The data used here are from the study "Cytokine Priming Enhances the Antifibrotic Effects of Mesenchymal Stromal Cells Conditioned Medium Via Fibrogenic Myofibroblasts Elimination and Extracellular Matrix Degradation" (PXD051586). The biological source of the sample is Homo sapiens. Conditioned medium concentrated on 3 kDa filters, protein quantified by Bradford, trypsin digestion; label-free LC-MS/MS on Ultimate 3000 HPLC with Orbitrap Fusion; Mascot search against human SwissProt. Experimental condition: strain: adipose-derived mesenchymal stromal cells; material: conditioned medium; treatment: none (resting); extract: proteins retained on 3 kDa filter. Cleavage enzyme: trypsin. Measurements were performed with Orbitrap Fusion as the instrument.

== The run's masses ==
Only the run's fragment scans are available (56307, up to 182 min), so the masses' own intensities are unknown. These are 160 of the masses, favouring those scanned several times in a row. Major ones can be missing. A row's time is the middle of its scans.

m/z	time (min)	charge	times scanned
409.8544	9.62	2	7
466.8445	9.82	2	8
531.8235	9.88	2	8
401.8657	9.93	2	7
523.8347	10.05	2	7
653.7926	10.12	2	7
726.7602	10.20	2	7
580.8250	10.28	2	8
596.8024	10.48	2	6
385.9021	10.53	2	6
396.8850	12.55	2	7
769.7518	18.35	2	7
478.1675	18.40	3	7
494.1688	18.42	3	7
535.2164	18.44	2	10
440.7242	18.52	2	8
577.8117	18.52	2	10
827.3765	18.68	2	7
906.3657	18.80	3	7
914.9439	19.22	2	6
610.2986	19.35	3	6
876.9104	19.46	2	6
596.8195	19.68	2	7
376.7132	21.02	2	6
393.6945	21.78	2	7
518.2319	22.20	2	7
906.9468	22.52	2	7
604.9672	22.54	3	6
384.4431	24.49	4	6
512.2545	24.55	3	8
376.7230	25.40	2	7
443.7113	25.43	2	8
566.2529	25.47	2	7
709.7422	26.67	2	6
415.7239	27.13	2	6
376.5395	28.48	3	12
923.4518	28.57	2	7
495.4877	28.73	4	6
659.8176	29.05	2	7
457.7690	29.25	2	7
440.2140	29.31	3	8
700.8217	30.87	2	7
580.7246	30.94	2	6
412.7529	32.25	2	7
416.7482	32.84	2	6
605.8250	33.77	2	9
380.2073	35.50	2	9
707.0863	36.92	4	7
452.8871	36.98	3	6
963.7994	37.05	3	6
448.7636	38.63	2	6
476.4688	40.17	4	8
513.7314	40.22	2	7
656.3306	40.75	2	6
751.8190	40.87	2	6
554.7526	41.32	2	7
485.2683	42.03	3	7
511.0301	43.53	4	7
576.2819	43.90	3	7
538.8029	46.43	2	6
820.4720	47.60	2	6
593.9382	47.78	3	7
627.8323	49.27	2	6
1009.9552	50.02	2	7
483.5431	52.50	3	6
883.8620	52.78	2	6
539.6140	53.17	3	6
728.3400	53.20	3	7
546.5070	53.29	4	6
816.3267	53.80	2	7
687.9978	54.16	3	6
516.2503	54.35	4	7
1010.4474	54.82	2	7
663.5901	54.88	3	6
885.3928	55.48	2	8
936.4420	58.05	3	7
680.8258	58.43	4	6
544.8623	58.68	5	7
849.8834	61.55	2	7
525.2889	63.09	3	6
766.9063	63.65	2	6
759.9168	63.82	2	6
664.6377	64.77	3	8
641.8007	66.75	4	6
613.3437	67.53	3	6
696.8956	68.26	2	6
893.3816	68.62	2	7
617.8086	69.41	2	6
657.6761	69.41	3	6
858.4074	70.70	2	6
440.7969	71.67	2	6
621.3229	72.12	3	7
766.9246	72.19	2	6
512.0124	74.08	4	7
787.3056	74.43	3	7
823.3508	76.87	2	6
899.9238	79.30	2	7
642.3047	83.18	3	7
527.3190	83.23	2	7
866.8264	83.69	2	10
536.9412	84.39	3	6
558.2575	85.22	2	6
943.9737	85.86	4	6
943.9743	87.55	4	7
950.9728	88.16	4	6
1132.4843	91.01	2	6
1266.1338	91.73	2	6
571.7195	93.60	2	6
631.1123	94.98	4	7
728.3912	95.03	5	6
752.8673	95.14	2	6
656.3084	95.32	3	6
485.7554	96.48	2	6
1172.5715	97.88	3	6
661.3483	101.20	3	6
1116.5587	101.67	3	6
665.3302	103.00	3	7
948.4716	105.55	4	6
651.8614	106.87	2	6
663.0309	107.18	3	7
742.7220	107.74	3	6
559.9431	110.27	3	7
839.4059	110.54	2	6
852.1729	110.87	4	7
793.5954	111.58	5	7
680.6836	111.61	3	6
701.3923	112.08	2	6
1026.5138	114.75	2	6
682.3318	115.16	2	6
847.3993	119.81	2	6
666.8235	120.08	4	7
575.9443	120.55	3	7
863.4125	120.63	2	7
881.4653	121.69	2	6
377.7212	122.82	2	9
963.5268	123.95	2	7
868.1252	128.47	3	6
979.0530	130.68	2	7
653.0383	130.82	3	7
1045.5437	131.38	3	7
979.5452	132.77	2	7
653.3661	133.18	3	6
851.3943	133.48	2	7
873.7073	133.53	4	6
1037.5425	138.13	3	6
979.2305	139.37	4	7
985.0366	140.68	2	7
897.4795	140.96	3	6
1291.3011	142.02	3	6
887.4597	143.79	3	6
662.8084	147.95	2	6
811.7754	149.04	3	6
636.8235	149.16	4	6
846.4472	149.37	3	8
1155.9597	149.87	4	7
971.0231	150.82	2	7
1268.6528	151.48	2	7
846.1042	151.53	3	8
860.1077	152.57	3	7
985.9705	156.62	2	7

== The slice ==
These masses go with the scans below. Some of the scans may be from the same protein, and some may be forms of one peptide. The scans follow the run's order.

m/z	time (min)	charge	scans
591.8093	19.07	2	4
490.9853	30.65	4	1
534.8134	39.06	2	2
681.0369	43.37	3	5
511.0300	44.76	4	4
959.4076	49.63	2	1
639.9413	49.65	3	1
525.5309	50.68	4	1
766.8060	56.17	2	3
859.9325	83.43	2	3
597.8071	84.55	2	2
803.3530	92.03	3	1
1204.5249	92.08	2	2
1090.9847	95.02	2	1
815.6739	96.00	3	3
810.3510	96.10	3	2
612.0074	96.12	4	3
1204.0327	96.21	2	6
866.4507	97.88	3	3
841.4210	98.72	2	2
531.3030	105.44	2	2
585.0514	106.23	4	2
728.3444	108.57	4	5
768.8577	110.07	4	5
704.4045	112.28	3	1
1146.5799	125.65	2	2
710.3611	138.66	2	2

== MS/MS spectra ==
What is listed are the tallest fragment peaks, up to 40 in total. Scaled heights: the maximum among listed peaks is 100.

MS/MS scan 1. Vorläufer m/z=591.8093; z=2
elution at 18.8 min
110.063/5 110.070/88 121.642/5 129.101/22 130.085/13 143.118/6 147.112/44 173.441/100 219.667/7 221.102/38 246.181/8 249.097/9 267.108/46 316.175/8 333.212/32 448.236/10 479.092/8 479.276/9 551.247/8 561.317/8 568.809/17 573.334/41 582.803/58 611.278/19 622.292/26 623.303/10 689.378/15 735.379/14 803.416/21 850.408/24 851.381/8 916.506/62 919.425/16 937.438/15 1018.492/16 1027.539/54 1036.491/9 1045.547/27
Likeliest peptide: HT[+27.9949]LNQIDSVK (90%)
Protein: Alpha-2-HS-glycoprotein (AHSG, P12763, Bos taurus), a common contaminant
Assignments:
  110.070 immonium H
  129.101 y1-H2O+
  130.085 y1-NH3+
  147.112 y1+
  246.181 y2+
  249.097 b2-H2O+
  267.108 b2+
  333.212 y3+
  448.236 y4+
  561.317 y5+
  582.803 precursor-H2O++
  622.292 b5+
  689.378 y6+
  735.379 b6+
  803.416 y7+
  850.408 b7+
  916.506 y8+
  919.425 b8-H2O+
  937.438 b8+
  1018.492 b9-H2O+
  1027.539 y9-H2O+
  1036.491 b9+
  1045.547 y9+

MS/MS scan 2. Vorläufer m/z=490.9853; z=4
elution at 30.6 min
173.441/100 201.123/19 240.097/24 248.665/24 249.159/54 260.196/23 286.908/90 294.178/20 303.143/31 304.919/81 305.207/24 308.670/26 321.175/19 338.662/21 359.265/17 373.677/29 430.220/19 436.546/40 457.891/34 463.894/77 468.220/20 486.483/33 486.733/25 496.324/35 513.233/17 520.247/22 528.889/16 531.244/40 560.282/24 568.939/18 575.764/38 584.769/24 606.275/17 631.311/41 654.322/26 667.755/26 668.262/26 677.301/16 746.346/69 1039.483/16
Likeliest peptide: QQTQHAVEGD[-18.0106]C[+58.0055]DIHVLK (20%); QQTQHAVEGDC[+58.0055]D[-18.0106]IHVLK (20%)
Protein: Alpha-2-HS-glycoprotein (AHSG, P12763, Bos taurus), a common contaminant, if the peptide is right
Assignments (first sequence):
  240.097 b2-NH3+
  248.665 y4++
  260.196 y2+
  303.143 b5-H2O++
  305.207 y5++
  338.662 b6-H2O++
  359.265 y3+
  468.220 b4-H2O+
  486.483 precursor-H2O++++
  486.733 precursor-NH3++++
  496.324 y4+
  520.247 y9++
  568.939 y15+++
  575.764 y10-H2O++
  584.769 y10++
  667.755 b12-H2O++
  668.262 b12-H2O++ isotope
  677.301 b6-NH3+
  1039.483 y9+

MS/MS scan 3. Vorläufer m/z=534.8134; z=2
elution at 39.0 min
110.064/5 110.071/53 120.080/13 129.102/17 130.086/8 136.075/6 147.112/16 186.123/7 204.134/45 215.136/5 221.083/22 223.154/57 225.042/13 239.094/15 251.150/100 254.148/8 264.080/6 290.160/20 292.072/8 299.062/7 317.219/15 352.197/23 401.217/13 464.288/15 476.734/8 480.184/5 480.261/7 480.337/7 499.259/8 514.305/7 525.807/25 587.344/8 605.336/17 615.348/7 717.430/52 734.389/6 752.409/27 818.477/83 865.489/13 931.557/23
Likeliest peptide: HLTPGVFIGK (99%)
Protein: Periostin (POSTN, Q15063)
Assignments:
  110.071 immonium H
  120.080 immonium F
  129.102 y1-H2O+
  130.086 y1-NH3+
  147.112 y1+
  186.123 y2-H2O+
  204.134 y2+
  215.136 int(LT)
  223.154 a2+
  251.150 b2+
  254.148 int(PGV)
  317.219 y3+
  352.197 b3+
  401.217 int(PGVF)
  464.288 y4+
  514.305 int(PGVFI)
  525.807 precursor-H2O++
  605.336 b6+
  717.430 y7+
  734.389 b7-H2O+
  752.409 b7+
  818.477 y8+
  865.489 b8+
  931.557 y9+

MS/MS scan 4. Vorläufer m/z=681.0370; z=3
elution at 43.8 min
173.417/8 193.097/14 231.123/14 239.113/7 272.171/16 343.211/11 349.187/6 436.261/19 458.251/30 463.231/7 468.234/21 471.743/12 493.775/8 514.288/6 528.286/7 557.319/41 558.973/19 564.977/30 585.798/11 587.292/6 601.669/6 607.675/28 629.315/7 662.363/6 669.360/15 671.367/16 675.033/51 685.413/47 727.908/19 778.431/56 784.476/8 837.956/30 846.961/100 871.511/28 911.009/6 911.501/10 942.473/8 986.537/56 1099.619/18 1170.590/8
Likeliest peptide: GYKHTLNQIDSVKVWPR (99%)
Protein: Alpha-2-HS-glycoprotein (AHSG, P12763, Bos taurus), a common contaminant
Assignments:
  193.097 a2+
  239.113 int(HT)
  272.171 y2+
  343.211 y5++
  349.187 b3+
  436.261 y7++
  458.251 y3+
  463.231 b8-NH3++
  468.234 b4-H2O+
  471.743 b8++
  493.775 y8++
  528.286 b9++
  557.319 y4+
  564.977 y14+++
  585.798 b10++
  587.292 b5+
  607.675 y15+++
  629.315 b11++
  662.363 y11-H2O++
  671.367 y11++
  675.033 precursor-H2O+++
  685.413 y5+
  727.908 y12++
  778.431 y13++
  784.476 y6+
  837.956 y14-H2O++
  846.961 y14++
  871.511 y7+
  911.009 y15++
  942.473 b8+
  986.537 y8+
  1099.619 y9+
  1170.590 b10+

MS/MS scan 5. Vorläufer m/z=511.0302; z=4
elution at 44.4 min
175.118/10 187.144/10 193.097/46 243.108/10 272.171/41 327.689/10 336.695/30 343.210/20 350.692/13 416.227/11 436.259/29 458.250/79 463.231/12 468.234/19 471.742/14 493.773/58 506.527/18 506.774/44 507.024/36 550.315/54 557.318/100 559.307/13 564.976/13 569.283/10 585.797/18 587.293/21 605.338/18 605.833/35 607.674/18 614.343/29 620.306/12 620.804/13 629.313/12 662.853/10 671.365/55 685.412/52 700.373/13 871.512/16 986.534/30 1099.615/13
Same neutral mass as scan 4, in a different charge state. The peaks in common include scan 4's y7+, y7++, y8+, y8++, y9+, y11++, y14+++ and y15+++.
Likeliest peptide: GYKHTLNQIDSVKVWPR (99%)
Protein: Alpha-2-HS-glycoprotein (AHSG, P12763, Bos taurus), a common contaminant
Assignments:
  175.118 y1+
  193.097 a2+
  243.108 int(NQ)
  272.171 y2+
  343.210 y5++
  350.692 b6++
  436.259 y7++
  458.250 y3+
  463.231 b8-NH3++
  468.234 b4-H2O+
  471.742 b8++
  493.773 y8++
  506.527 precursor-H2O++++
  506.774 precursor-NH3++++
  507.024 precursor-NH3++++ isotope
  550.315 y9++
  557.318 y4+
  564.976 y14+++
  569.283 b5-H2O+
  585.797 b10++
  587.293 b5+
  605.338 y10-H2O++
  605.833 y10-NH3++
  607.674 y15+++
  614.343 y10++
  620.306 b11-H2O++
  620.804 b11-NH3++
  629.313 b11++
  662.853 y11-NH3++
  671.365 y11++
  685.412 y5+
  700.373 b6+
  871.512 y7+
  986.534 y8+
  1099.615 y9+

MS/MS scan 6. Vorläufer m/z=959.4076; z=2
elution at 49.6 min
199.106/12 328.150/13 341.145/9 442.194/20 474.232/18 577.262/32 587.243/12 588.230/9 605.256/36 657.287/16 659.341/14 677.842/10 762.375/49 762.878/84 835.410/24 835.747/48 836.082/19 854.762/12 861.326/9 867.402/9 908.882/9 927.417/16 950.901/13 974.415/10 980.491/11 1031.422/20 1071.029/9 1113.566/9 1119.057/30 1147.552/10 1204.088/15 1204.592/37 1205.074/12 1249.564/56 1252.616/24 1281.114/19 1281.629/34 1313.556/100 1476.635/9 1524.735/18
Likeliest peptide: TPENYPNAGLTM[+15.9949]NYC[+58.0055]R (99%)
Protein: Plasminogen (PLG, P00747)
Assignments:
  199.106 b2+
  328.150 b3+
  341.145 int(PEN)
  442.194 b4+
  577.262 a5+
  587.243 b5-H2O+
  588.230 b5-NH3+
  605.256 b5+
  657.287 y11++
  861.326 y6+
  908.882 y15++
  927.417 precursor-CH4SO++
  950.901 precursor-NH3++
  974.415 y7+
  1031.422 y8+
  1249.564 y11-CH4SO+
  1313.556 y11+
  1476.635 y12+

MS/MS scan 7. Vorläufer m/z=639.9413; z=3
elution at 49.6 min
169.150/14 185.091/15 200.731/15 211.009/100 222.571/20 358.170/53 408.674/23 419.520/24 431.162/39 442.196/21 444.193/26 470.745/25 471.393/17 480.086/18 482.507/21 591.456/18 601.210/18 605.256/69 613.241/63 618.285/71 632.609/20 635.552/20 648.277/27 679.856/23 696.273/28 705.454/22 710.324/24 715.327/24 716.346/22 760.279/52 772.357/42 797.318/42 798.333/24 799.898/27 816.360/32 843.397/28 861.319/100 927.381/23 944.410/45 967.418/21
Same neutral mass as scan 6, at another charge and at about the same time. The peaks in common include scan 6's b4+, b5+ and y6+.
Likeliest peptide: TPENYPNAGLTM[+15.9949]NYC[+58.0055]R (90%)
Protein: Plasminogen (PLG, P00747)
Assignments:
  431.162 y6++
  442.196 b4+
  605.256 b5+
  613.241 y4+
  648.277 y11-H2O++
  696.273 y5-CH4SO+
  760.279 y5+
  798.333 b7-H2O+
  816.360 b7+
  861.319 y6+
  927.381 b9-NH3+
  944.410 b9+

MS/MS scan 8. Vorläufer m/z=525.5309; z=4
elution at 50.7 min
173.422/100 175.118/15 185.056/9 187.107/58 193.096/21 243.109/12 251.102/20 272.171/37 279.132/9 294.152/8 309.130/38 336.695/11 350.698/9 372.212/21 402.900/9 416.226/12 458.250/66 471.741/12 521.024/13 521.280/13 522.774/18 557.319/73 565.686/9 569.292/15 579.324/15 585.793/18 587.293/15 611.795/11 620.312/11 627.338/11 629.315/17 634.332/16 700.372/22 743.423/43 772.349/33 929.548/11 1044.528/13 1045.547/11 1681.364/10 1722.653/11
Compared with scan 5, the neutral mass is about 58.00 Da heavier. The peaks in common include that scan's b6++, b8++, b10++, b11++, y1+, y2+, y3+ and y4+. Shifted by that mass, divided by the ion's charge: scan 5's y5+ to 743.423, y5++ to 372.212, y8+ to 1044.528, y8++ to 522.774, y9++ to 579.324.
Likeliest peptide: GYKHTLNQIDSVK[+58.0055]VWPR (75%)
Protein: Alpha-2-HS-glycoprotein (AHSG, P12763, Bos taurus), a common contaminant, if the peptide is right
Assignments:
  175.118 y1+
  187.107 int(SV)
  193.096 a2+
  243.109 int(NQ)
  272.171 y2+
  294.152 b5++
  350.698 b6++
  372.212 y5++
  458.250 y3+
  471.741 b8++
  521.024 precursor-H2O++++
  521.280 precursor-NH3++++
  522.774 y8++
  557.319 y4+
  569.292 b5-H2O+
  579.324 y9++
  585.793 b10++
  587.293 b5+
  620.312 b11-H2O++
  629.315 b11++
  634.332 y10-H2O++
  700.372 b6+
  743.423 y5+
  1044.528 y8+

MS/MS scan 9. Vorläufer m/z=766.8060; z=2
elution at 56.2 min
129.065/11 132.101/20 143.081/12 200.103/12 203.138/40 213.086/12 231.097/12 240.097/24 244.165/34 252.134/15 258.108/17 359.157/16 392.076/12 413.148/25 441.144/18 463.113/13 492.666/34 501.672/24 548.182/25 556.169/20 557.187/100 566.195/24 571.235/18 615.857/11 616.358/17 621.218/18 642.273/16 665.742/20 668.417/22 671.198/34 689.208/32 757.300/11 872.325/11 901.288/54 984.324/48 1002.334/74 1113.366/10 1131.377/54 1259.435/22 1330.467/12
Likeliest peptide: EPAC[+58.0055]DDPDTEQAAL (98%)
Protein: Alpha-2-HS-glycoprotein (AHSG, P12763, Bos taurus), a common contaminant
Assignments:
  132.101 y1+
  143.081 int(AA)
  200.103 int(QA)
  203.138 y2+
  213.086 int(DP)
  231.097 int(TE)
  240.097 int(EQ-H2O)
  258.108 int(EQ)
  359.157 int(TEQ)
  392.076 int(C[+58.0055]DD)
  441.144 b4-H2O+
  463.113 int(AC[+58.0055]DD)
  556.169 b5-H2O+
  571.235 int(PDTEQ)
  642.273 int(PDTEQA)
  671.198 b6-H2O+
  689.208 b6+
  901.288 b8+
  984.324 b9-H2O+
  1002.334 b9+
  1113.366 b10-H2O+
  1131.377 b10+
  1259.435 b11+
  1330.467 b12+

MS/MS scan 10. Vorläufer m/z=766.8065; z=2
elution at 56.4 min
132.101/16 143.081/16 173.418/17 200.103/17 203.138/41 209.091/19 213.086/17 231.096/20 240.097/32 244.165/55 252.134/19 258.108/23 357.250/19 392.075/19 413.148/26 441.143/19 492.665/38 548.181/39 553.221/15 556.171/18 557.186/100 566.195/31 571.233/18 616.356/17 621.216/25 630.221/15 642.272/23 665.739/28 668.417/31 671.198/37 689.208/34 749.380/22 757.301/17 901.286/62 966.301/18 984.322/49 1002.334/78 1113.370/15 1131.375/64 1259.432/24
The same precursor as scan 9 and at about the same time. Recurring here: that scan's b6+, b8+, b9+, b10+, b11+, y1+ and y2+.
Likeliest peptide: EPAC[+58.0055]DDPDTEQAAL (99%)
Protein: Alpha-2-HS-glycoprotein (AHSG, P12763, Bos taurus), a common contaminant
Assignments:
  132.101 y1+
  143.081 int(AA)
  200.103 int(QA)
  203.138 y2+
  209.091 b2-H2O+
  213.086 int(DP)
  231.096 int(TE)
  240.097 int(EQ-H2O)
  258.108 int(EQ)
  392.075 int(C[+58.0055]DD)
  441.143 b4-H2O+
  556.171 b5-H2O+
  571.233 int(PDTEQ)
  642.272 int(PDTEQA)
  671.198 b6-H2O+
  689.208 b6+
  901.286 b8+
  984.322 b9-H2O+
  1002.334 b9+
  1113.370 b10-H2O+
  1131.375 b10+
  1259.432 b11+

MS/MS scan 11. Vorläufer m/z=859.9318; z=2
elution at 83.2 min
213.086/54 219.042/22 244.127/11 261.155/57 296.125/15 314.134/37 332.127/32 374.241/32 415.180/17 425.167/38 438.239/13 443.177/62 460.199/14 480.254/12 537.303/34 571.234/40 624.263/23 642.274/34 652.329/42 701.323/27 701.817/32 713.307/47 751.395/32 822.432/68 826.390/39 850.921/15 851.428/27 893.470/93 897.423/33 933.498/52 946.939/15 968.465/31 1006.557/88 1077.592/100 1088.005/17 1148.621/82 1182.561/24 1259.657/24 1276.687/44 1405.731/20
Likeliest peptide: PDTEQAALAAVDYINK (99%)
Protein: Alpha-2-HS-glycoprotein (AHSG, P12763, Bos taurus), a common contaminant
Assignments:
  213.086 b2+
  244.127 y2-NH3+
  261.155 y2+
  296.125 b3-H2O+
  314.134 b3+
  374.241 y3+
  415.180 a4+
  425.167 b4-H2O+
  438.239 y8-H2O++
  443.177 b4+
  537.303 y4+
  571.234 b5+
  624.263 b6-H2O+
  642.274 b6+
  652.329 y5+
  713.307 b7+
  751.395 y6+
  822.432 y7+
  826.390 b8+
  850.921 precursor-H2O++
  851.428 precursor-H2O++ isotope
  893.470 y8+
  897.423 b9+
  968.465 b10+
  1006.557 y9+
  1077.592 y10+
  1148.621 y11+
  1182.561 b12+
  1259.657 y12-NH3+
  1276.687 y12+
  1405.731 y13+

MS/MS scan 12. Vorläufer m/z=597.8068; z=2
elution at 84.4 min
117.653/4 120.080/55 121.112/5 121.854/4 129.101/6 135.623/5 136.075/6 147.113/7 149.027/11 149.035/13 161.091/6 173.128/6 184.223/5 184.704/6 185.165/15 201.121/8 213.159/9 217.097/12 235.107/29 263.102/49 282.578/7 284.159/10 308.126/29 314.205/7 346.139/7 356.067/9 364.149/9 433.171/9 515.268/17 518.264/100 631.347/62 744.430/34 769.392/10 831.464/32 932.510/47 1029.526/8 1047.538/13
Likeliest peptide: FDTSILPIC[+58.0055]K (99%)
Protein: Testican-1 (SPOCK1, Q08629) (or a close relative)
Assignments:
  120.080 immonium F
  129.101 y1-H2O+
  147.113 y1+
  173.128 int(SI-CO)
  201.121 int(SI)
  235.107 a2+
  263.102 b2+
  308.126 y2+
  314.205 int(SIL)
  346.139 b3-H2O+
  364.149 b3+
  433.171 b4-H2O+
  515.268 y9-H2O++
  518.264 y4+
  631.347 y5+
  744.430 y6+
  831.464 y7+
  932.510 y8+
  1029.526 y9-H2O+
  1047.538 y9+

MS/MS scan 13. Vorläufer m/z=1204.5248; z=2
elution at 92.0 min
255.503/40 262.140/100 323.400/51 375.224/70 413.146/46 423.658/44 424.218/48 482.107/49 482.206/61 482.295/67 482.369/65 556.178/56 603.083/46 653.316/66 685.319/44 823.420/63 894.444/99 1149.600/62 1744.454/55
Likeliest peptide: EPAC[+58.0055]DDPDTEQAALAAVDYIN[+0.9840]K (70%)
Protein: Alpha-2-HS-glycoprotein (AHSG, P12763, Bos taurus), a common contaminant, if the peptide is right
Assignments:
  262.140 y2+
  375.224 y3+
  556.178 b5-H2O+
  653.316 y5+
  823.420 y7+

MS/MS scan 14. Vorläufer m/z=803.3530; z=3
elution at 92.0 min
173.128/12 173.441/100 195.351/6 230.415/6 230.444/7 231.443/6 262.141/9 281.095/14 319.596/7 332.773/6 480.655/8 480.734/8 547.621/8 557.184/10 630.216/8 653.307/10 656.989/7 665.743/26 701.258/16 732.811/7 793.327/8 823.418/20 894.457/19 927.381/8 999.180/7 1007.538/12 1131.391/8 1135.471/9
Likeliest peptide: EPAC[+58.0055]DDPDTEQAALAAVDYIN[+0.9840]K (90%)
Protein: Alpha-2-HS-glycoprotein (AHSG, P12763, Bos taurus), a common contaminant
Assignments:
  262.141 y2+
  653.307 y5+
  823.418 y7+
  894.457 y8+
  1007.538 y9+
  1131.391 b10+

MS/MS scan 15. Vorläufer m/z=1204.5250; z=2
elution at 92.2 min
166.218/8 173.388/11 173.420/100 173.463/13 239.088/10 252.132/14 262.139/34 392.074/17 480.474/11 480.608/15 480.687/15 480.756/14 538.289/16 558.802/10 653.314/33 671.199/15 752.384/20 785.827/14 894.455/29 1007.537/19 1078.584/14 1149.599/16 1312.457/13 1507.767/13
The same neutral mass as scan 14, at another charge and at about the same time. Recurring here: scan 14's y2+, y5+, y8+ and y9+.
Likeliest peptide: EPAC[+58.0055]DDPDTEQAALAAVDYIN[+0.9840]K (90%)
Protein: Alpha-2-HS-glycoprotein (AHSG, P12763, Bos taurus), a common contaminant
Assignments:
  262.139 y2+
  392.074 int(C[+58.0055]DD)
  538.289 y4+
  653.314 y5+
  671.199 b6-H2O+
  752.384 y6+
  894.455 y8+
  1007.537 y9+
  1078.584 y10+
  1149.599 y11+
  1312.457 b12-H2O+
  1507.767 y14+

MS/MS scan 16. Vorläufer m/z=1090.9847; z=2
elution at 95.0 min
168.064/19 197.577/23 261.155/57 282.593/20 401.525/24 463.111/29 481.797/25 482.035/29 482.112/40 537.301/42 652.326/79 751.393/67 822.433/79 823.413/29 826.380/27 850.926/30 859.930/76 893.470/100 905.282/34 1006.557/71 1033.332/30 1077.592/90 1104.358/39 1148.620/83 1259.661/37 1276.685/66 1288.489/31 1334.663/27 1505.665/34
Compared with scan 11, the neutral mass is about 462.11 Da heavier. Shared peaks include that scan's y5+, y6+, y7+, y8+, y9+, y10+, y11+ and y12+. Shifted by that mass: scan 11's b4+ to 905.282 (b8+ here), b5+ to 1033.332 (b9+ here), b8+ to 1288.489 (b12+ here).
Likeliest peptide: AC[+58.0055]DDPDTEQAALAAVDYINK (99%)
Protein: Alpha-2-HS-glycoprotein (AHSG, P12763, Bos taurus), a common contaminant
Assignments:
  261.155 y2+
  463.111 b4+
  537.301 y4+
  652.326 y5+
  751.393 y6+
  822.433 y7+
  850.926 y16-H2O++
  859.930 y16++
  893.470 y8+
  905.282 b8+
  1006.557 y9+
  1033.332 b9+
  1077.592 y10+
  1148.620 y11+
  1259.661 y12-NH3+
  1276.685 y12+
  1288.489 b12+

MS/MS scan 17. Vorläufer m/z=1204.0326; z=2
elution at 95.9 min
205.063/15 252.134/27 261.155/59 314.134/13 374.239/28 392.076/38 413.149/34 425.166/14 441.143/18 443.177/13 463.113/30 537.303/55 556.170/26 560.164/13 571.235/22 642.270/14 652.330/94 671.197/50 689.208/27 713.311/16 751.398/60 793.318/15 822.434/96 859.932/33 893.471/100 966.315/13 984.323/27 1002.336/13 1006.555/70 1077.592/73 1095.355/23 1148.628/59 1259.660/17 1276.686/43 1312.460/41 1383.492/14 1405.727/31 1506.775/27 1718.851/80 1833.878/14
Relative to scan 15, the neutral mass is about 0.98 Da lighter. Moved by the same mass: that scan's y2+ to 261.155, y4+ to 537.303, y5+ to 652.330, y6+ to 751.398, y8+ to 893.471.
Likeliest peptide: EPAC[+58.0055]DDPDTEQAALAAVDYINK (99%)
Protein: Alpha-2-HS-glycoprotein (AHSG, P12763, Bos taurus), a common contaminant
Assignments:
  261.155 y2+
  314.134 int(PDT)
  374.239 y3+
  392.076 int(C[+58.0055]DD)
  441.143 b4-H2O+
  443.177 int(PDTE)
  463.113 int(AC[+58.0055]DD)
  537.303 y4+
  556.170 b5-H2O+
  560.164 int(PAC[+58.0055]DD)
  571.235 int(PDTEQ)
  642.270 int(PDTEQA)
  652.330 y5+
  671.197 b6-H2O+
  689.208 b6+
  751.398 y6+
  822.434 y7+
  859.932 y16++
  893.471 y8+
  984.323 b9-H2O+
  1002.336 b9+
  1006.555 y9+
  1077.592 y10+
  1148.628 y11+
  1259.660 y12-NH3+
  1276.686 y12+
  1312.460 b12-H2O+
  1383.492 b13-H2O+
  1405.727 y13+
  1506.775 y14+
  1718.851 y16+
  1833.878 y17+

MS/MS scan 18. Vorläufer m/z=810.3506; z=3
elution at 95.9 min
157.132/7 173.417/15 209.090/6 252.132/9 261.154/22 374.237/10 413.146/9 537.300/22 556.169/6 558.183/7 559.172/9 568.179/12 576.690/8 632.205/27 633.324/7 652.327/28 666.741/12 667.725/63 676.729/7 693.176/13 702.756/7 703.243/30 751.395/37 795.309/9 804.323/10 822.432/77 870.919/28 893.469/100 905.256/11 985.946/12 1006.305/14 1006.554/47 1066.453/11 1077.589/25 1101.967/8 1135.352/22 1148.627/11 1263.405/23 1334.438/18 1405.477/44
Against scan 17, the neutral mass is about 21.98 Da heavier. Recurring here: that scan's y4+, y5+, y6+, y7+, y8+, y9+, y10+ and y11+. Moved by the same mass, divided by the ion's charge: that scan's y16++ to 870.919.
Likeliest peptide: EPAC[+58.0055]DDPDTEQAALAAVDYINK + a sodium ion in place of a proton (+21.982 Da) (site open) (90%)
Protein: Alpha-2-HS-glycoprotein (AHSG, P12763, Bos taurus), a common contaminant
Assignments:
  209.090 b2-H2O+
  261.154 y2+
  374.237 y3+
  537.300 y4+
  556.169 b5-H2O+
  652.327 y5+
  751.395 y6+
  822.432 y7+
  870.919 y16++
  893.469 y8+
  905.256 b8-H2O+
  985.946 y18++
  1006.305 b9-H2O+
  1006.554 y9+
  1066.453 y19++
  1077.589 y10+
  1101.967 y20++
  1135.352 b10-H2O+
  1148.627 y11+
  1263.405 b11-H2O+
  1334.438 b12-H2O+
  1405.477 b13-H2O+

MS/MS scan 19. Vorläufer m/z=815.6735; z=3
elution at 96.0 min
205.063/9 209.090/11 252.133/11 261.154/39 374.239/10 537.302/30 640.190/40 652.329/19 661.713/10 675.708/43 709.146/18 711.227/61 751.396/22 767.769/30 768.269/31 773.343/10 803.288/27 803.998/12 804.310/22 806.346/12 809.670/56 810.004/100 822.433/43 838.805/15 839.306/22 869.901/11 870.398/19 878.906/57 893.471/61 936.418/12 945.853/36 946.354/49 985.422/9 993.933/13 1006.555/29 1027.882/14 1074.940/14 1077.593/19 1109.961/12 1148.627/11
Against scan 17, the neutral mass is about 37.95 Da heavier. The peaks in common include that scan's y4+, y5+, y6+, y7+, y8+, y9+, y10+ and y11+. Shifted by that mass, divided by the ion's charge: that scan's y16++ to 878.906.
Likeliest peptide: EPAC[+58.0055]DDPDTEQAALAAVDYINK plus a calcium ion in place of two protons (+37.947 Da), site not determined (90%)
Protein: Alpha-2-HS-glycoprotein (AHSG, P12763, Bos taurus), a common contaminant
Assignments:
  209.090 b2-H2O+
  261.154 y2+
  374.239 y3+
  537.302 y4+
  652.329 y5+
  751.396 y6+
  809.670 precursor-H2O+++
  810.004 precursor-NH3+++
  822.433 y7+
  869.901 y16-H2O++
  870.398 y16-NH3++
  878.906 y16++
  893.471 y8+
  936.418 y17++
  985.422 y18-NH3++
  993.933 y18++
  1006.555 y9+
  1077.593 y10+
  1109.961 y20++
  1148.627 y11+

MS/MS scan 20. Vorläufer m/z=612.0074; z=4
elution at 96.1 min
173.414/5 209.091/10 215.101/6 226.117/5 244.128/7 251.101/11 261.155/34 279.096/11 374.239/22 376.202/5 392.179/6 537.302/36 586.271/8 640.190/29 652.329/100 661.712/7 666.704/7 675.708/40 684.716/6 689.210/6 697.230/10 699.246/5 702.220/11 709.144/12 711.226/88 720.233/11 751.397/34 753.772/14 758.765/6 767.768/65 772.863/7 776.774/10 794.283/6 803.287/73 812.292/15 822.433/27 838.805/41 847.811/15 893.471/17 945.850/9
Likeliest peptide: EPAC[+58.0055]DDPDTEQAALAAVDYINK plus a calcium ion in place of two protons (+37.947 Da), site not determined (40%)
Protein: Alpha-2-HS-glycoprotein (AHSG, P12763, Bos taurus), a common contaminant, if the peptide is right
Assignments:
  209.091 b2-H2O+
  244.128 y2-NH3+
  261.155 y2+
  374.239 y3+
  376.202 y6++
  392.179 int(DYI)
  537.302 y4+
  652.329 y5+
  689.210 b6+
  751.397 y6+
  772.863 y14++
  822.433 y7+
  893.471 y8+

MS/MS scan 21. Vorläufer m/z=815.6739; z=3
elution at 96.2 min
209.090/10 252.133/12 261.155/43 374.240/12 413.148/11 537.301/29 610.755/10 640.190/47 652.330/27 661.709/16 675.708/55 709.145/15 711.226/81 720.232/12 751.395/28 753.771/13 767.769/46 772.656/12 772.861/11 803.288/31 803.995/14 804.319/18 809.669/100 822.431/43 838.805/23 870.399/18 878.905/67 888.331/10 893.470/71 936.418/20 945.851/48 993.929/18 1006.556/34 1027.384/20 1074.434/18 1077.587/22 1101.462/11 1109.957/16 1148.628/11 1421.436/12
Same precursor as scan 19 and at about the same time. The peaks in common include that scan's y8+, y9+, y10+, y11+, y16++, y17++, y18++ and y20++.
Likeliest peptide: EPAC[+58.0055]DDPDTEQAALAAVDYINK with a calcium ion in place of two protons (+37.947 Da) (unlocalised) (90%)
Protein: Alpha-2-HS-glycoprotein (AHSG, P12763, Bos taurus), a common contaminant
Assignments:
  209.090 b2-H2O+
  261.155 y2+
  374.240 y3+
  537.301 y4+
  652.330 y5+
  751.395 y6+
  772.656 y21+++
  772.861 y14++
  809.669 precursor-H2O+++
  822.431 y7+
  870.399 y16-NH3++
  878.905 y16++
  893.470 y8+
  936.418 y17++
  993.929 y18++
  1006.556 y9+
  1074.434 y19++
  1077.587 y10+
  1109.957 y20++
  1148.628 y11+
  1421.436 b13-H2O+

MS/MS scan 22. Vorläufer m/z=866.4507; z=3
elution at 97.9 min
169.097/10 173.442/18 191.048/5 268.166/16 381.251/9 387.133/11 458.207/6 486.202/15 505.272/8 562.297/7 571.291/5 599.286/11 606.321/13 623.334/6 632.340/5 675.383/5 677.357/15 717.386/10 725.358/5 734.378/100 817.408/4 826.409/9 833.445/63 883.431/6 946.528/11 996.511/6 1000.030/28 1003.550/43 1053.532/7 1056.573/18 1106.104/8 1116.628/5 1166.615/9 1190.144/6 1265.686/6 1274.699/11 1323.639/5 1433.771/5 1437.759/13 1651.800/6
Likeliest peptide: GC[+58.0055]PAVLPIDHVYGTLGIVGATTTQR (99%)
Protein: Periostin (POSTN, Q15063)
Assignments:
  169.097 int(PA)
  191.048 a2+
  268.166 int(PAV)
  381.251 int(PAVL)
  387.133 b4+
  458.207 a5+
  486.202 b5+
  505.272 y4+
  562.297 int(PIDHV)
  571.291 a6+
  599.286 b6+
  606.321 y5+
  677.357 y6+
  725.358 int(PIDHVY)
  734.378 y7+
  817.408 b16-H2O++
  826.409 b16++
  833.445 y8+
  946.528 y9+
  996.511 b20++
  1000.030 y19++
  1003.550 y10+
  1056.573 y20++
  1106.104 y21++
  1116.628 y11+
  1190.144 y23++
  1274.699 y13+
  1323.639 b12+
  1437.759 y14+
  1651.800 b16+

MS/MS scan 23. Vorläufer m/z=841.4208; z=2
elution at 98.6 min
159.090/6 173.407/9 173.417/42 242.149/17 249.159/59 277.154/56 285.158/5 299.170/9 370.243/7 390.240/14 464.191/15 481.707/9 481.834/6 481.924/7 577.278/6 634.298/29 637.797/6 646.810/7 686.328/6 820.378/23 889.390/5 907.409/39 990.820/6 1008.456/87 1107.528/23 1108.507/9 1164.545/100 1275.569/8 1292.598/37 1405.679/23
Likeliest peptide: YILQGVTSWGLGC[+58.0055]AR (99%)
Protein: Plasminogen (PLG, P00747) (or a close relative)
Assignments:
  159.090 immonium W
  242.149 int(LQ)
  249.159 a2+
  277.154 b2+
  285.158 int(QGV)
  299.170 int(LQG)
  390.240 b3+
  464.191 y4+
  577.278 y5+
  634.298 y6+
  637.797 y12-H2O++
  646.810 y12++
  820.378 y7+
  889.390 y8-H2O+
  907.409 y8+
  1008.456 y9+
  1107.528 y10+
  1164.545 y11+
  1275.569 y12-NH3+
  1292.598 y12+
  1405.679 y13+

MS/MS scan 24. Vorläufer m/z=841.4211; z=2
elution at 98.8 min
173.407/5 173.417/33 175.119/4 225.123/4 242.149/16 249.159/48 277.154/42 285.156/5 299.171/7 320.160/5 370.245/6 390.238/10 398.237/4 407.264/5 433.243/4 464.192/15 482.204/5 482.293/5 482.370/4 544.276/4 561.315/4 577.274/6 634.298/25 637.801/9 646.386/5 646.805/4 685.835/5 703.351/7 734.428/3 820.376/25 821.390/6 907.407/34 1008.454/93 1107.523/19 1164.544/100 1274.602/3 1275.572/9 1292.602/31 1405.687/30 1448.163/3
The same precursor as scan 23 and at about the same time. The peaks in common include that scan's y7+, y8+, y9+, y10+, y11+, y12+, y12++ and y13+.
Likeliest peptide: YILQGVTSWGLGC[+58.0055]AR (99%)
Protein: Plasminogen (PLG, P00747) (or a close relative)
Assignments:
  175.119 y1+
  242.149 int(LQ)
  249.159 a2+
  277.154 b2+
  285.156 int(QGV)
  299.171 int(LQG)
  390.238 b3+
  398.237 int(LQGV)
  464.192 y4+
  577.274 y5+
  634.298 y6+
  637.801 y12-H2O++
  646.805 y12++
  703.351 y13++
  820.376 y7+
  907.407 y8+
  1008.454 y9+
  1107.523 y10+
  1164.544 y11+
  1274.602 y12-H2O+
  1275.572 y12-NH3+
  1292.602 y12+
  1405.687 y13+

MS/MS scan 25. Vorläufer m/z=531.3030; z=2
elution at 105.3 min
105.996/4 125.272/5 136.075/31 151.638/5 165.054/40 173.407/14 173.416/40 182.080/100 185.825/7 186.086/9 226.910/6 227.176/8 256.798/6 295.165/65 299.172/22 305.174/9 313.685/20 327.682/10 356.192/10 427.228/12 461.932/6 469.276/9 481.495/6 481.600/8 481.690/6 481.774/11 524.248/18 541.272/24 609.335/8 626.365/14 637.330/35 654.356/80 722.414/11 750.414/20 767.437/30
Likeliest peptide: NALQNIILY (99%)
Protein: Periostin (POSTN, Q15063)
Assignments:
  136.075 immonium Y
  182.080 y1+
  186.086 b2+
  227.176 int(II)
  295.165 y2+
  299.172 b3+
  356.192 int(LQN)
  427.228 b4+
  469.276 int(LQNI)
  524.248 b5-NH3+
  541.272 b5+
  637.330 b6-NH3+
  654.356 b6+
  750.414 b7-NH3+
  767.437 b7+

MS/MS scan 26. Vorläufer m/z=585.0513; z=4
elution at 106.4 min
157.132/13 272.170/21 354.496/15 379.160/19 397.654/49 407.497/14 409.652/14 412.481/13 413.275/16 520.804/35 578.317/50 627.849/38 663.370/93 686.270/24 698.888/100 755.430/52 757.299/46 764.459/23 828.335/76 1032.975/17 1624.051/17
Likeliest peptide: DPDTEQAALAAVDYINKHLPR (95%)
Protein: Alpha-2-HS-glycoprotein (AHSG, P12763, Bos taurus), a common contaminant
Assignments:
  272.170 y2+
  520.804 y8++
  578.317 y9++
  627.849 y10++
  663.370 y11++
  686.270 b6+
  698.888 y12++
  755.430 y13++
  757.299 b7+
  764.459 y6+
  828.335 b8+

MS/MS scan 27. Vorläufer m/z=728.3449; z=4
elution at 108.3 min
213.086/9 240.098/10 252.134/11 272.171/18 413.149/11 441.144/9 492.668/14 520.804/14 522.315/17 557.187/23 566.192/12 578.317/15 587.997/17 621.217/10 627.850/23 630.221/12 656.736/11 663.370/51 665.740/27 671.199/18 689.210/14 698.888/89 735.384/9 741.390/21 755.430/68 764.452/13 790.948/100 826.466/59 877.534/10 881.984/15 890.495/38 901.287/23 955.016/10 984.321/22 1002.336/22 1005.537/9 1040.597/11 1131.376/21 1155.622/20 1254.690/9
Against scan 17, the neutral mass is about 503.30 Da heavier. Shared peaks include scan 17's b6+ and b9+. Shifted by that mass: that scan's y2+ to 764.452 (y6+ here), y3+ to 877.534 (y7+ here), y4+ to 1040.597 (y8+ here), y5+ to 1155.622 (y9+ here), y6+ to 1254.690 (y10+ here).
Likeliest peptide: EPAC[+58.0055]DDPDTEQAALAAVDYINKHLPR (90%); PEAC[+58.0055]DDPDTEQAALAAVDYINKHLPR (5%)
Protein: Alpha-2-HS-glycoprotein (AHSG, P12763, Bos taurus), a common contaminant
Assignments (first sequence):
  213.086 int(DP)
  272.171 y2+
  441.144 b4-H2O+
  520.804 y8++
  522.315 y4+
  578.317 y9++
  627.850 y10++
  663.370 y11++
  671.199 b6-H2O+
  689.210 b6+
  698.888 y12++
  741.390 y20+++
  755.430 y13++
  764.452 y6+
  790.948 y14++
  826.466 y15++
  877.534 y7+
  881.984 y16-NH3++
  890.495 y16++
  901.287 b8+
  955.016 y17++
  984.321 b9-H2O+
  1002.336 b9+
  1005.537 y18++
  1040.597 y8+
  1131.376 b10+
  1155.622 y9+
  1254.690 y10+

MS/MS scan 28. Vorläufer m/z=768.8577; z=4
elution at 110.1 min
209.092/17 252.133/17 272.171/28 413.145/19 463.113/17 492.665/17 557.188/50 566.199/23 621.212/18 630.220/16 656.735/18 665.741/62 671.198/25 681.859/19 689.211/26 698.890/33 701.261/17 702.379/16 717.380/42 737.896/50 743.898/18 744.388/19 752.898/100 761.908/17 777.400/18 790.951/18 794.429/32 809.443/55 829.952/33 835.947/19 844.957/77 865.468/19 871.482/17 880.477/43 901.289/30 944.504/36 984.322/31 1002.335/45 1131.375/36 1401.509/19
Likeliest peptide: EPAC[+58.0055]DDPDTEQAALAAVDYINK[+162.0528]HLPR (25%); PEAC[+58.0055]DDPDTEQAALAAVDYINK[+162.0528]HLPR (10%)
Protein: Alpha-2-HS-glycoprotein (AHSG, P12763, Bos taurus), a common contaminant, if the peptide is right
Assignments (first sequence):
  209.092 b2-H2O+
  272.171 y2+
  463.113 int(AC[+58.0055]DD)
  671.198 b6-H2O+
  689.211 b6+
  744.388 y11++
  901.289 b8+
  984.322 b9-H2O+
  1002.335 b9+
  1131.375 b10+
  1401.509 b13+

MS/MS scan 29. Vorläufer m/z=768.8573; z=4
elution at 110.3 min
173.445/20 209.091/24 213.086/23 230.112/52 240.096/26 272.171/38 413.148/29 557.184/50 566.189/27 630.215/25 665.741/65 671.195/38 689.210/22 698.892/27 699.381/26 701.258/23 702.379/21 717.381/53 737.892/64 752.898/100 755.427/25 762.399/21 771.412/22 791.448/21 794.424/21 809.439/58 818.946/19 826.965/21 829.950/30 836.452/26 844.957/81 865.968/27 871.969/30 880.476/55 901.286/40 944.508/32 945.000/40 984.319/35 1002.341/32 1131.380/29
Likeliest peptide: EPAC[+58.0055]DDPDTEQAALAAVDYINK[+162.0528]HLPR (30%)
Protein: Alpha-2-HS-glycoprotein (AHSG, P12763, Bos taurus), a common contaminant, if the peptide is right
Assignments:
  209.091 b2-H2O+
  272.171 y2+
  671.195 b6-H2O+
  689.210 b6+
  771.412 y12-NH3++
  836.452 y13++
  871.969 y14++
  901.286 b8+
  984.319 b9-H2O+
  1002.341 b9+
  1131.380 b10+

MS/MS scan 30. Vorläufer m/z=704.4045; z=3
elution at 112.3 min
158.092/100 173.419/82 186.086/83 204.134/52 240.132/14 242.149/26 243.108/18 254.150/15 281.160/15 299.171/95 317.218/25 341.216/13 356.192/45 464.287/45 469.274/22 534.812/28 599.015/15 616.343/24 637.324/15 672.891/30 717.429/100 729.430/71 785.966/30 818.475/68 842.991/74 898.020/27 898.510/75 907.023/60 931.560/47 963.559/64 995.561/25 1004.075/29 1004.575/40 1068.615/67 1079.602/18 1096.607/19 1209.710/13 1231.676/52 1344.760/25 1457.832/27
Relative to scan 3, the neutral mass is about 1042.58 Da heavier. Shared peaks include that scan's y2+, y3+, y4+, y7+, y8+ and y9+.
Likeliest peptide: NALQNIILYHLTPGVFIGK (99%)
Protein: Periostin (POSTN, Q15063)
Assignments:
  158.092 a2+
  186.086 b2+
  204.134 y2+
  242.149 int(LQ)
  243.108 int(QN)
  254.150 int(PGV)
  281.160 b3-H2O+
  299.171 b3+
  317.218 y3+
  341.216 int(NII)
  356.192 int(LQN)
  464.287 y4+
  469.274 int(LQNI)
  534.812 y10++
  616.343 y11++
  637.324 b6-NH3+
  672.891 y12++
  717.429 y7+
  729.430 y13++
  785.966 y14++
  818.475 y8+
  842.991 y15++
  898.020 y16-H2O++
  898.510 y16-NH3++
  907.023 y16++
  931.560 y9+
  963.559 y17++
  1068.615 y10+
  1231.676 y11+
  1344.760 y12+
  1457.832 y13+

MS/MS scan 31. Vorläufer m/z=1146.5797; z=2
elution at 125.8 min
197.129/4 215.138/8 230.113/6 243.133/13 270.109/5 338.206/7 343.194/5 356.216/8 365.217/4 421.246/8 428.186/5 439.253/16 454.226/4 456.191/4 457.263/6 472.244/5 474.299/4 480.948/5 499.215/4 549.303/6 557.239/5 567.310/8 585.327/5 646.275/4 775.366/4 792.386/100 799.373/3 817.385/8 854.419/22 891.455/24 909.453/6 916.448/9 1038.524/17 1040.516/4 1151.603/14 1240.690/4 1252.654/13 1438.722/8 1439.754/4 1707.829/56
Likeliest peptide: ELLTQPGDWTLFVPTNDAFK (99%)
Protein: Periostin (POSTN, Q15063)
Assignments:
  197.129 int(VP)
  215.138 a2+
  230.113 int(TQ)
  243.133 b2+
  270.109 int(PGD)
  338.206 b3-H2O+
  343.194 int(LTQ)
  356.216 b3+
  365.217 y3+
  439.253 b4-H2O+
  457.263 b4+
  499.215 int(PTNDA)
  567.310 b5-H2O+
  585.327 b5+
  775.366 y7-NH3+
  792.386 y7+
  854.419 b8+
  891.455 y8+
  909.453 y16-H2O++
  1038.524 y9+
  1151.603 y10+
  1252.654 y11+
  1438.722 y12+
  1707.829 y15+

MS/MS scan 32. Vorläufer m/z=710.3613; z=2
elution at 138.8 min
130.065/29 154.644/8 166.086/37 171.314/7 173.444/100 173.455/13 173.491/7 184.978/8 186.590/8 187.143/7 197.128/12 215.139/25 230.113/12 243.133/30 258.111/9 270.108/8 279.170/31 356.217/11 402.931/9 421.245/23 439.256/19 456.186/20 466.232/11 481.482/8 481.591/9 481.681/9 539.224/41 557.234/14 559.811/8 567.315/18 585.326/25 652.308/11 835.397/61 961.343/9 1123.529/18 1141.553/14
Relative to scan 31, the neutral mass is about 872.44 Da lighter. The peaks in common include that scan's b2+, b3+ and b5+. Moved by the same mass: that scan's y9+ to 166.086 (y1+ here), y10+ to 279.170 (y2+ here), y15+ to 835.397 (y7+ here).
Likeliest peptide: ELLTQPGDWTLF (90%)
Protein: Periostin (POSTN, Q15063)
Assignments:
  166.086 y1+
  215.139 a2+
  230.113 int(TQ)
  243.133 b2+
  270.108 int(PGD)
  279.170 y2+
  356.217 b3+
  439.256 b4-H2O+
  456.186 int(PGDW)
  557.234 int(PGDWT)
  567.315 b5-H2O+
  585.326 b5+
  835.397 y7+
  1141.553 b10+

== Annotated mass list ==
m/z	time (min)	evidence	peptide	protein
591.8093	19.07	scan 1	HT[+27.9949]LNQIDSVK	AHSG of Bos taurus, a contaminant
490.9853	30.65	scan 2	QQTQHAVEGD[-18.0106]C[+58.0055]DIHVLK (only a guess)	AHSG of Bos taurus, a contaminant, if the peptide is right
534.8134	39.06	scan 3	HLTPGVFIGK	POSTN
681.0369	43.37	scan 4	GYKHTLNQIDSVKVWPR	AHSG of Bos taurus, a contaminant
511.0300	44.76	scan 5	GYKHTLNQIDSVKVWPR	AHSG of Bos taurus, a contaminant
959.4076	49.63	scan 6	TPENYPNAGLTM[+15.9949]NYC[+58.0055]R	PLG
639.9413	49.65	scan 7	TPENYPNAGLTM[+15.9949]NYC[+58.0055]R	PLG
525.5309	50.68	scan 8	GYKHTLNQIDSVK[+58.0055]VWPR (uncertain)	AHSG of Bos taurus, a contaminant, if the peptide is right
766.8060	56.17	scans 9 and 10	EPAC[+58.0055]DDPDTEQAAL	AHSG of Bos taurus, a contaminant
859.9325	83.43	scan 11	PDTEQAALAAVDYINK	AHSG of Bos taurus, a contaminant
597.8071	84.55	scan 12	FDTSILPIC[+58.0055]K	SPOCK1 (or a close relative)
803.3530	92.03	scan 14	EPAC[+58.0055]DDPDTEQAALAAVDYIN[+0.9840]K	AHSG of Bos taurus, a contaminant
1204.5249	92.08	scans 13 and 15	EPAC[+58.0055]DDPDTEQAALAAVDYIN[+0.9840]K	AHSG of Bos taurus, a contaminant
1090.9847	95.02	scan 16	AC[+58.0055]DDPDTEQAALAAVDYINK	AHSG of Bos taurus, a contaminant
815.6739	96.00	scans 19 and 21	EPAC[+58.0055]DDPDTEQAALAAVDYINK with a calcium ion in place of two protons (+37.947 Da) (unlocalised)	AHSG of Bos taurus, a contaminant
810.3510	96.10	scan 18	EPAC[+58.0055]DDPDTEQAALAAVDYINK and a sodium ion in place of a proton (+21.982 Da), position not fixed by the fragments	AHSG of Bos taurus, a contaminant
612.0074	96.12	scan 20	EPAC[+58.0055]DDPDTEQAALAAVDYINK with a calcium ion in place of two protons (+37.947 Da) (unlocalised) (only a guess)	AHSG of Bos taurus, a contaminant, if the peptide is right
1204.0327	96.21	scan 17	EPAC[+58.0055]DDPDTEQAALAAVDYINK	AHSG of Bos taurus, a contaminant
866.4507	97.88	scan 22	GC[+58.0055]PAVLPIDHVYGTLGIVGATTTQR	POSTN
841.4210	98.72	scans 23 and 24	YILQGVTSWGLGC[+58.0055]AR	PLG (or a close relative)
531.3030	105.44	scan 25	NALQNIILY	POSTN
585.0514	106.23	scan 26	DPDTEQAALAAVDYINKHLPR	AHSG of Bos taurus, a contaminant
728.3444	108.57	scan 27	EPAC[+58.0055]DDPDTEQAALAAVDYINKHLPR	AHSG of Bos taurus, a contaminant
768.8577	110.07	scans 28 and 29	EPAC[+58.0055]DDPDTEQAALAAVDYINK[+162.0528]HLPR (only a guess)	AHSG of Bos taurus, a contaminant, if the peptide is right
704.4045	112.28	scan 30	NALQNIILYHLTPGVFIGK	POSTN
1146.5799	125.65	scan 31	ELLTQPGDWTLFVPTNDAFK	POSTN
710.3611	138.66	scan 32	ELLTQPGDWTLF	POSTN

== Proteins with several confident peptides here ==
- Scans 1, 4, 5, 9, 10, 11, 14, 15, 16, 17, 18, 19, 21, 26 and 27: 8 peptides of Alpha-2-HS-glycoprotein (AHSG, P12763, Bos taurus), a common contaminant. These scans cover residues 29-71 of its 359 residues. Scans 2, 8, 13, 20, 28 and 29 may belong here too.
- Scans 3, 22, 25, 30, 31 and 32: 6 peptides of Periostin (POSTN, Q15063). These scans cover residues 91-115, 523-542 and 557-575 of its 836 residues.
- Scans 6, 7, 23 and 24: 2 peptides of Plasminogen (PLG, P00747). These scans cover residues 412-427 and 772-786 of its 810 residues. 1 of the peptides could also come from a close relative.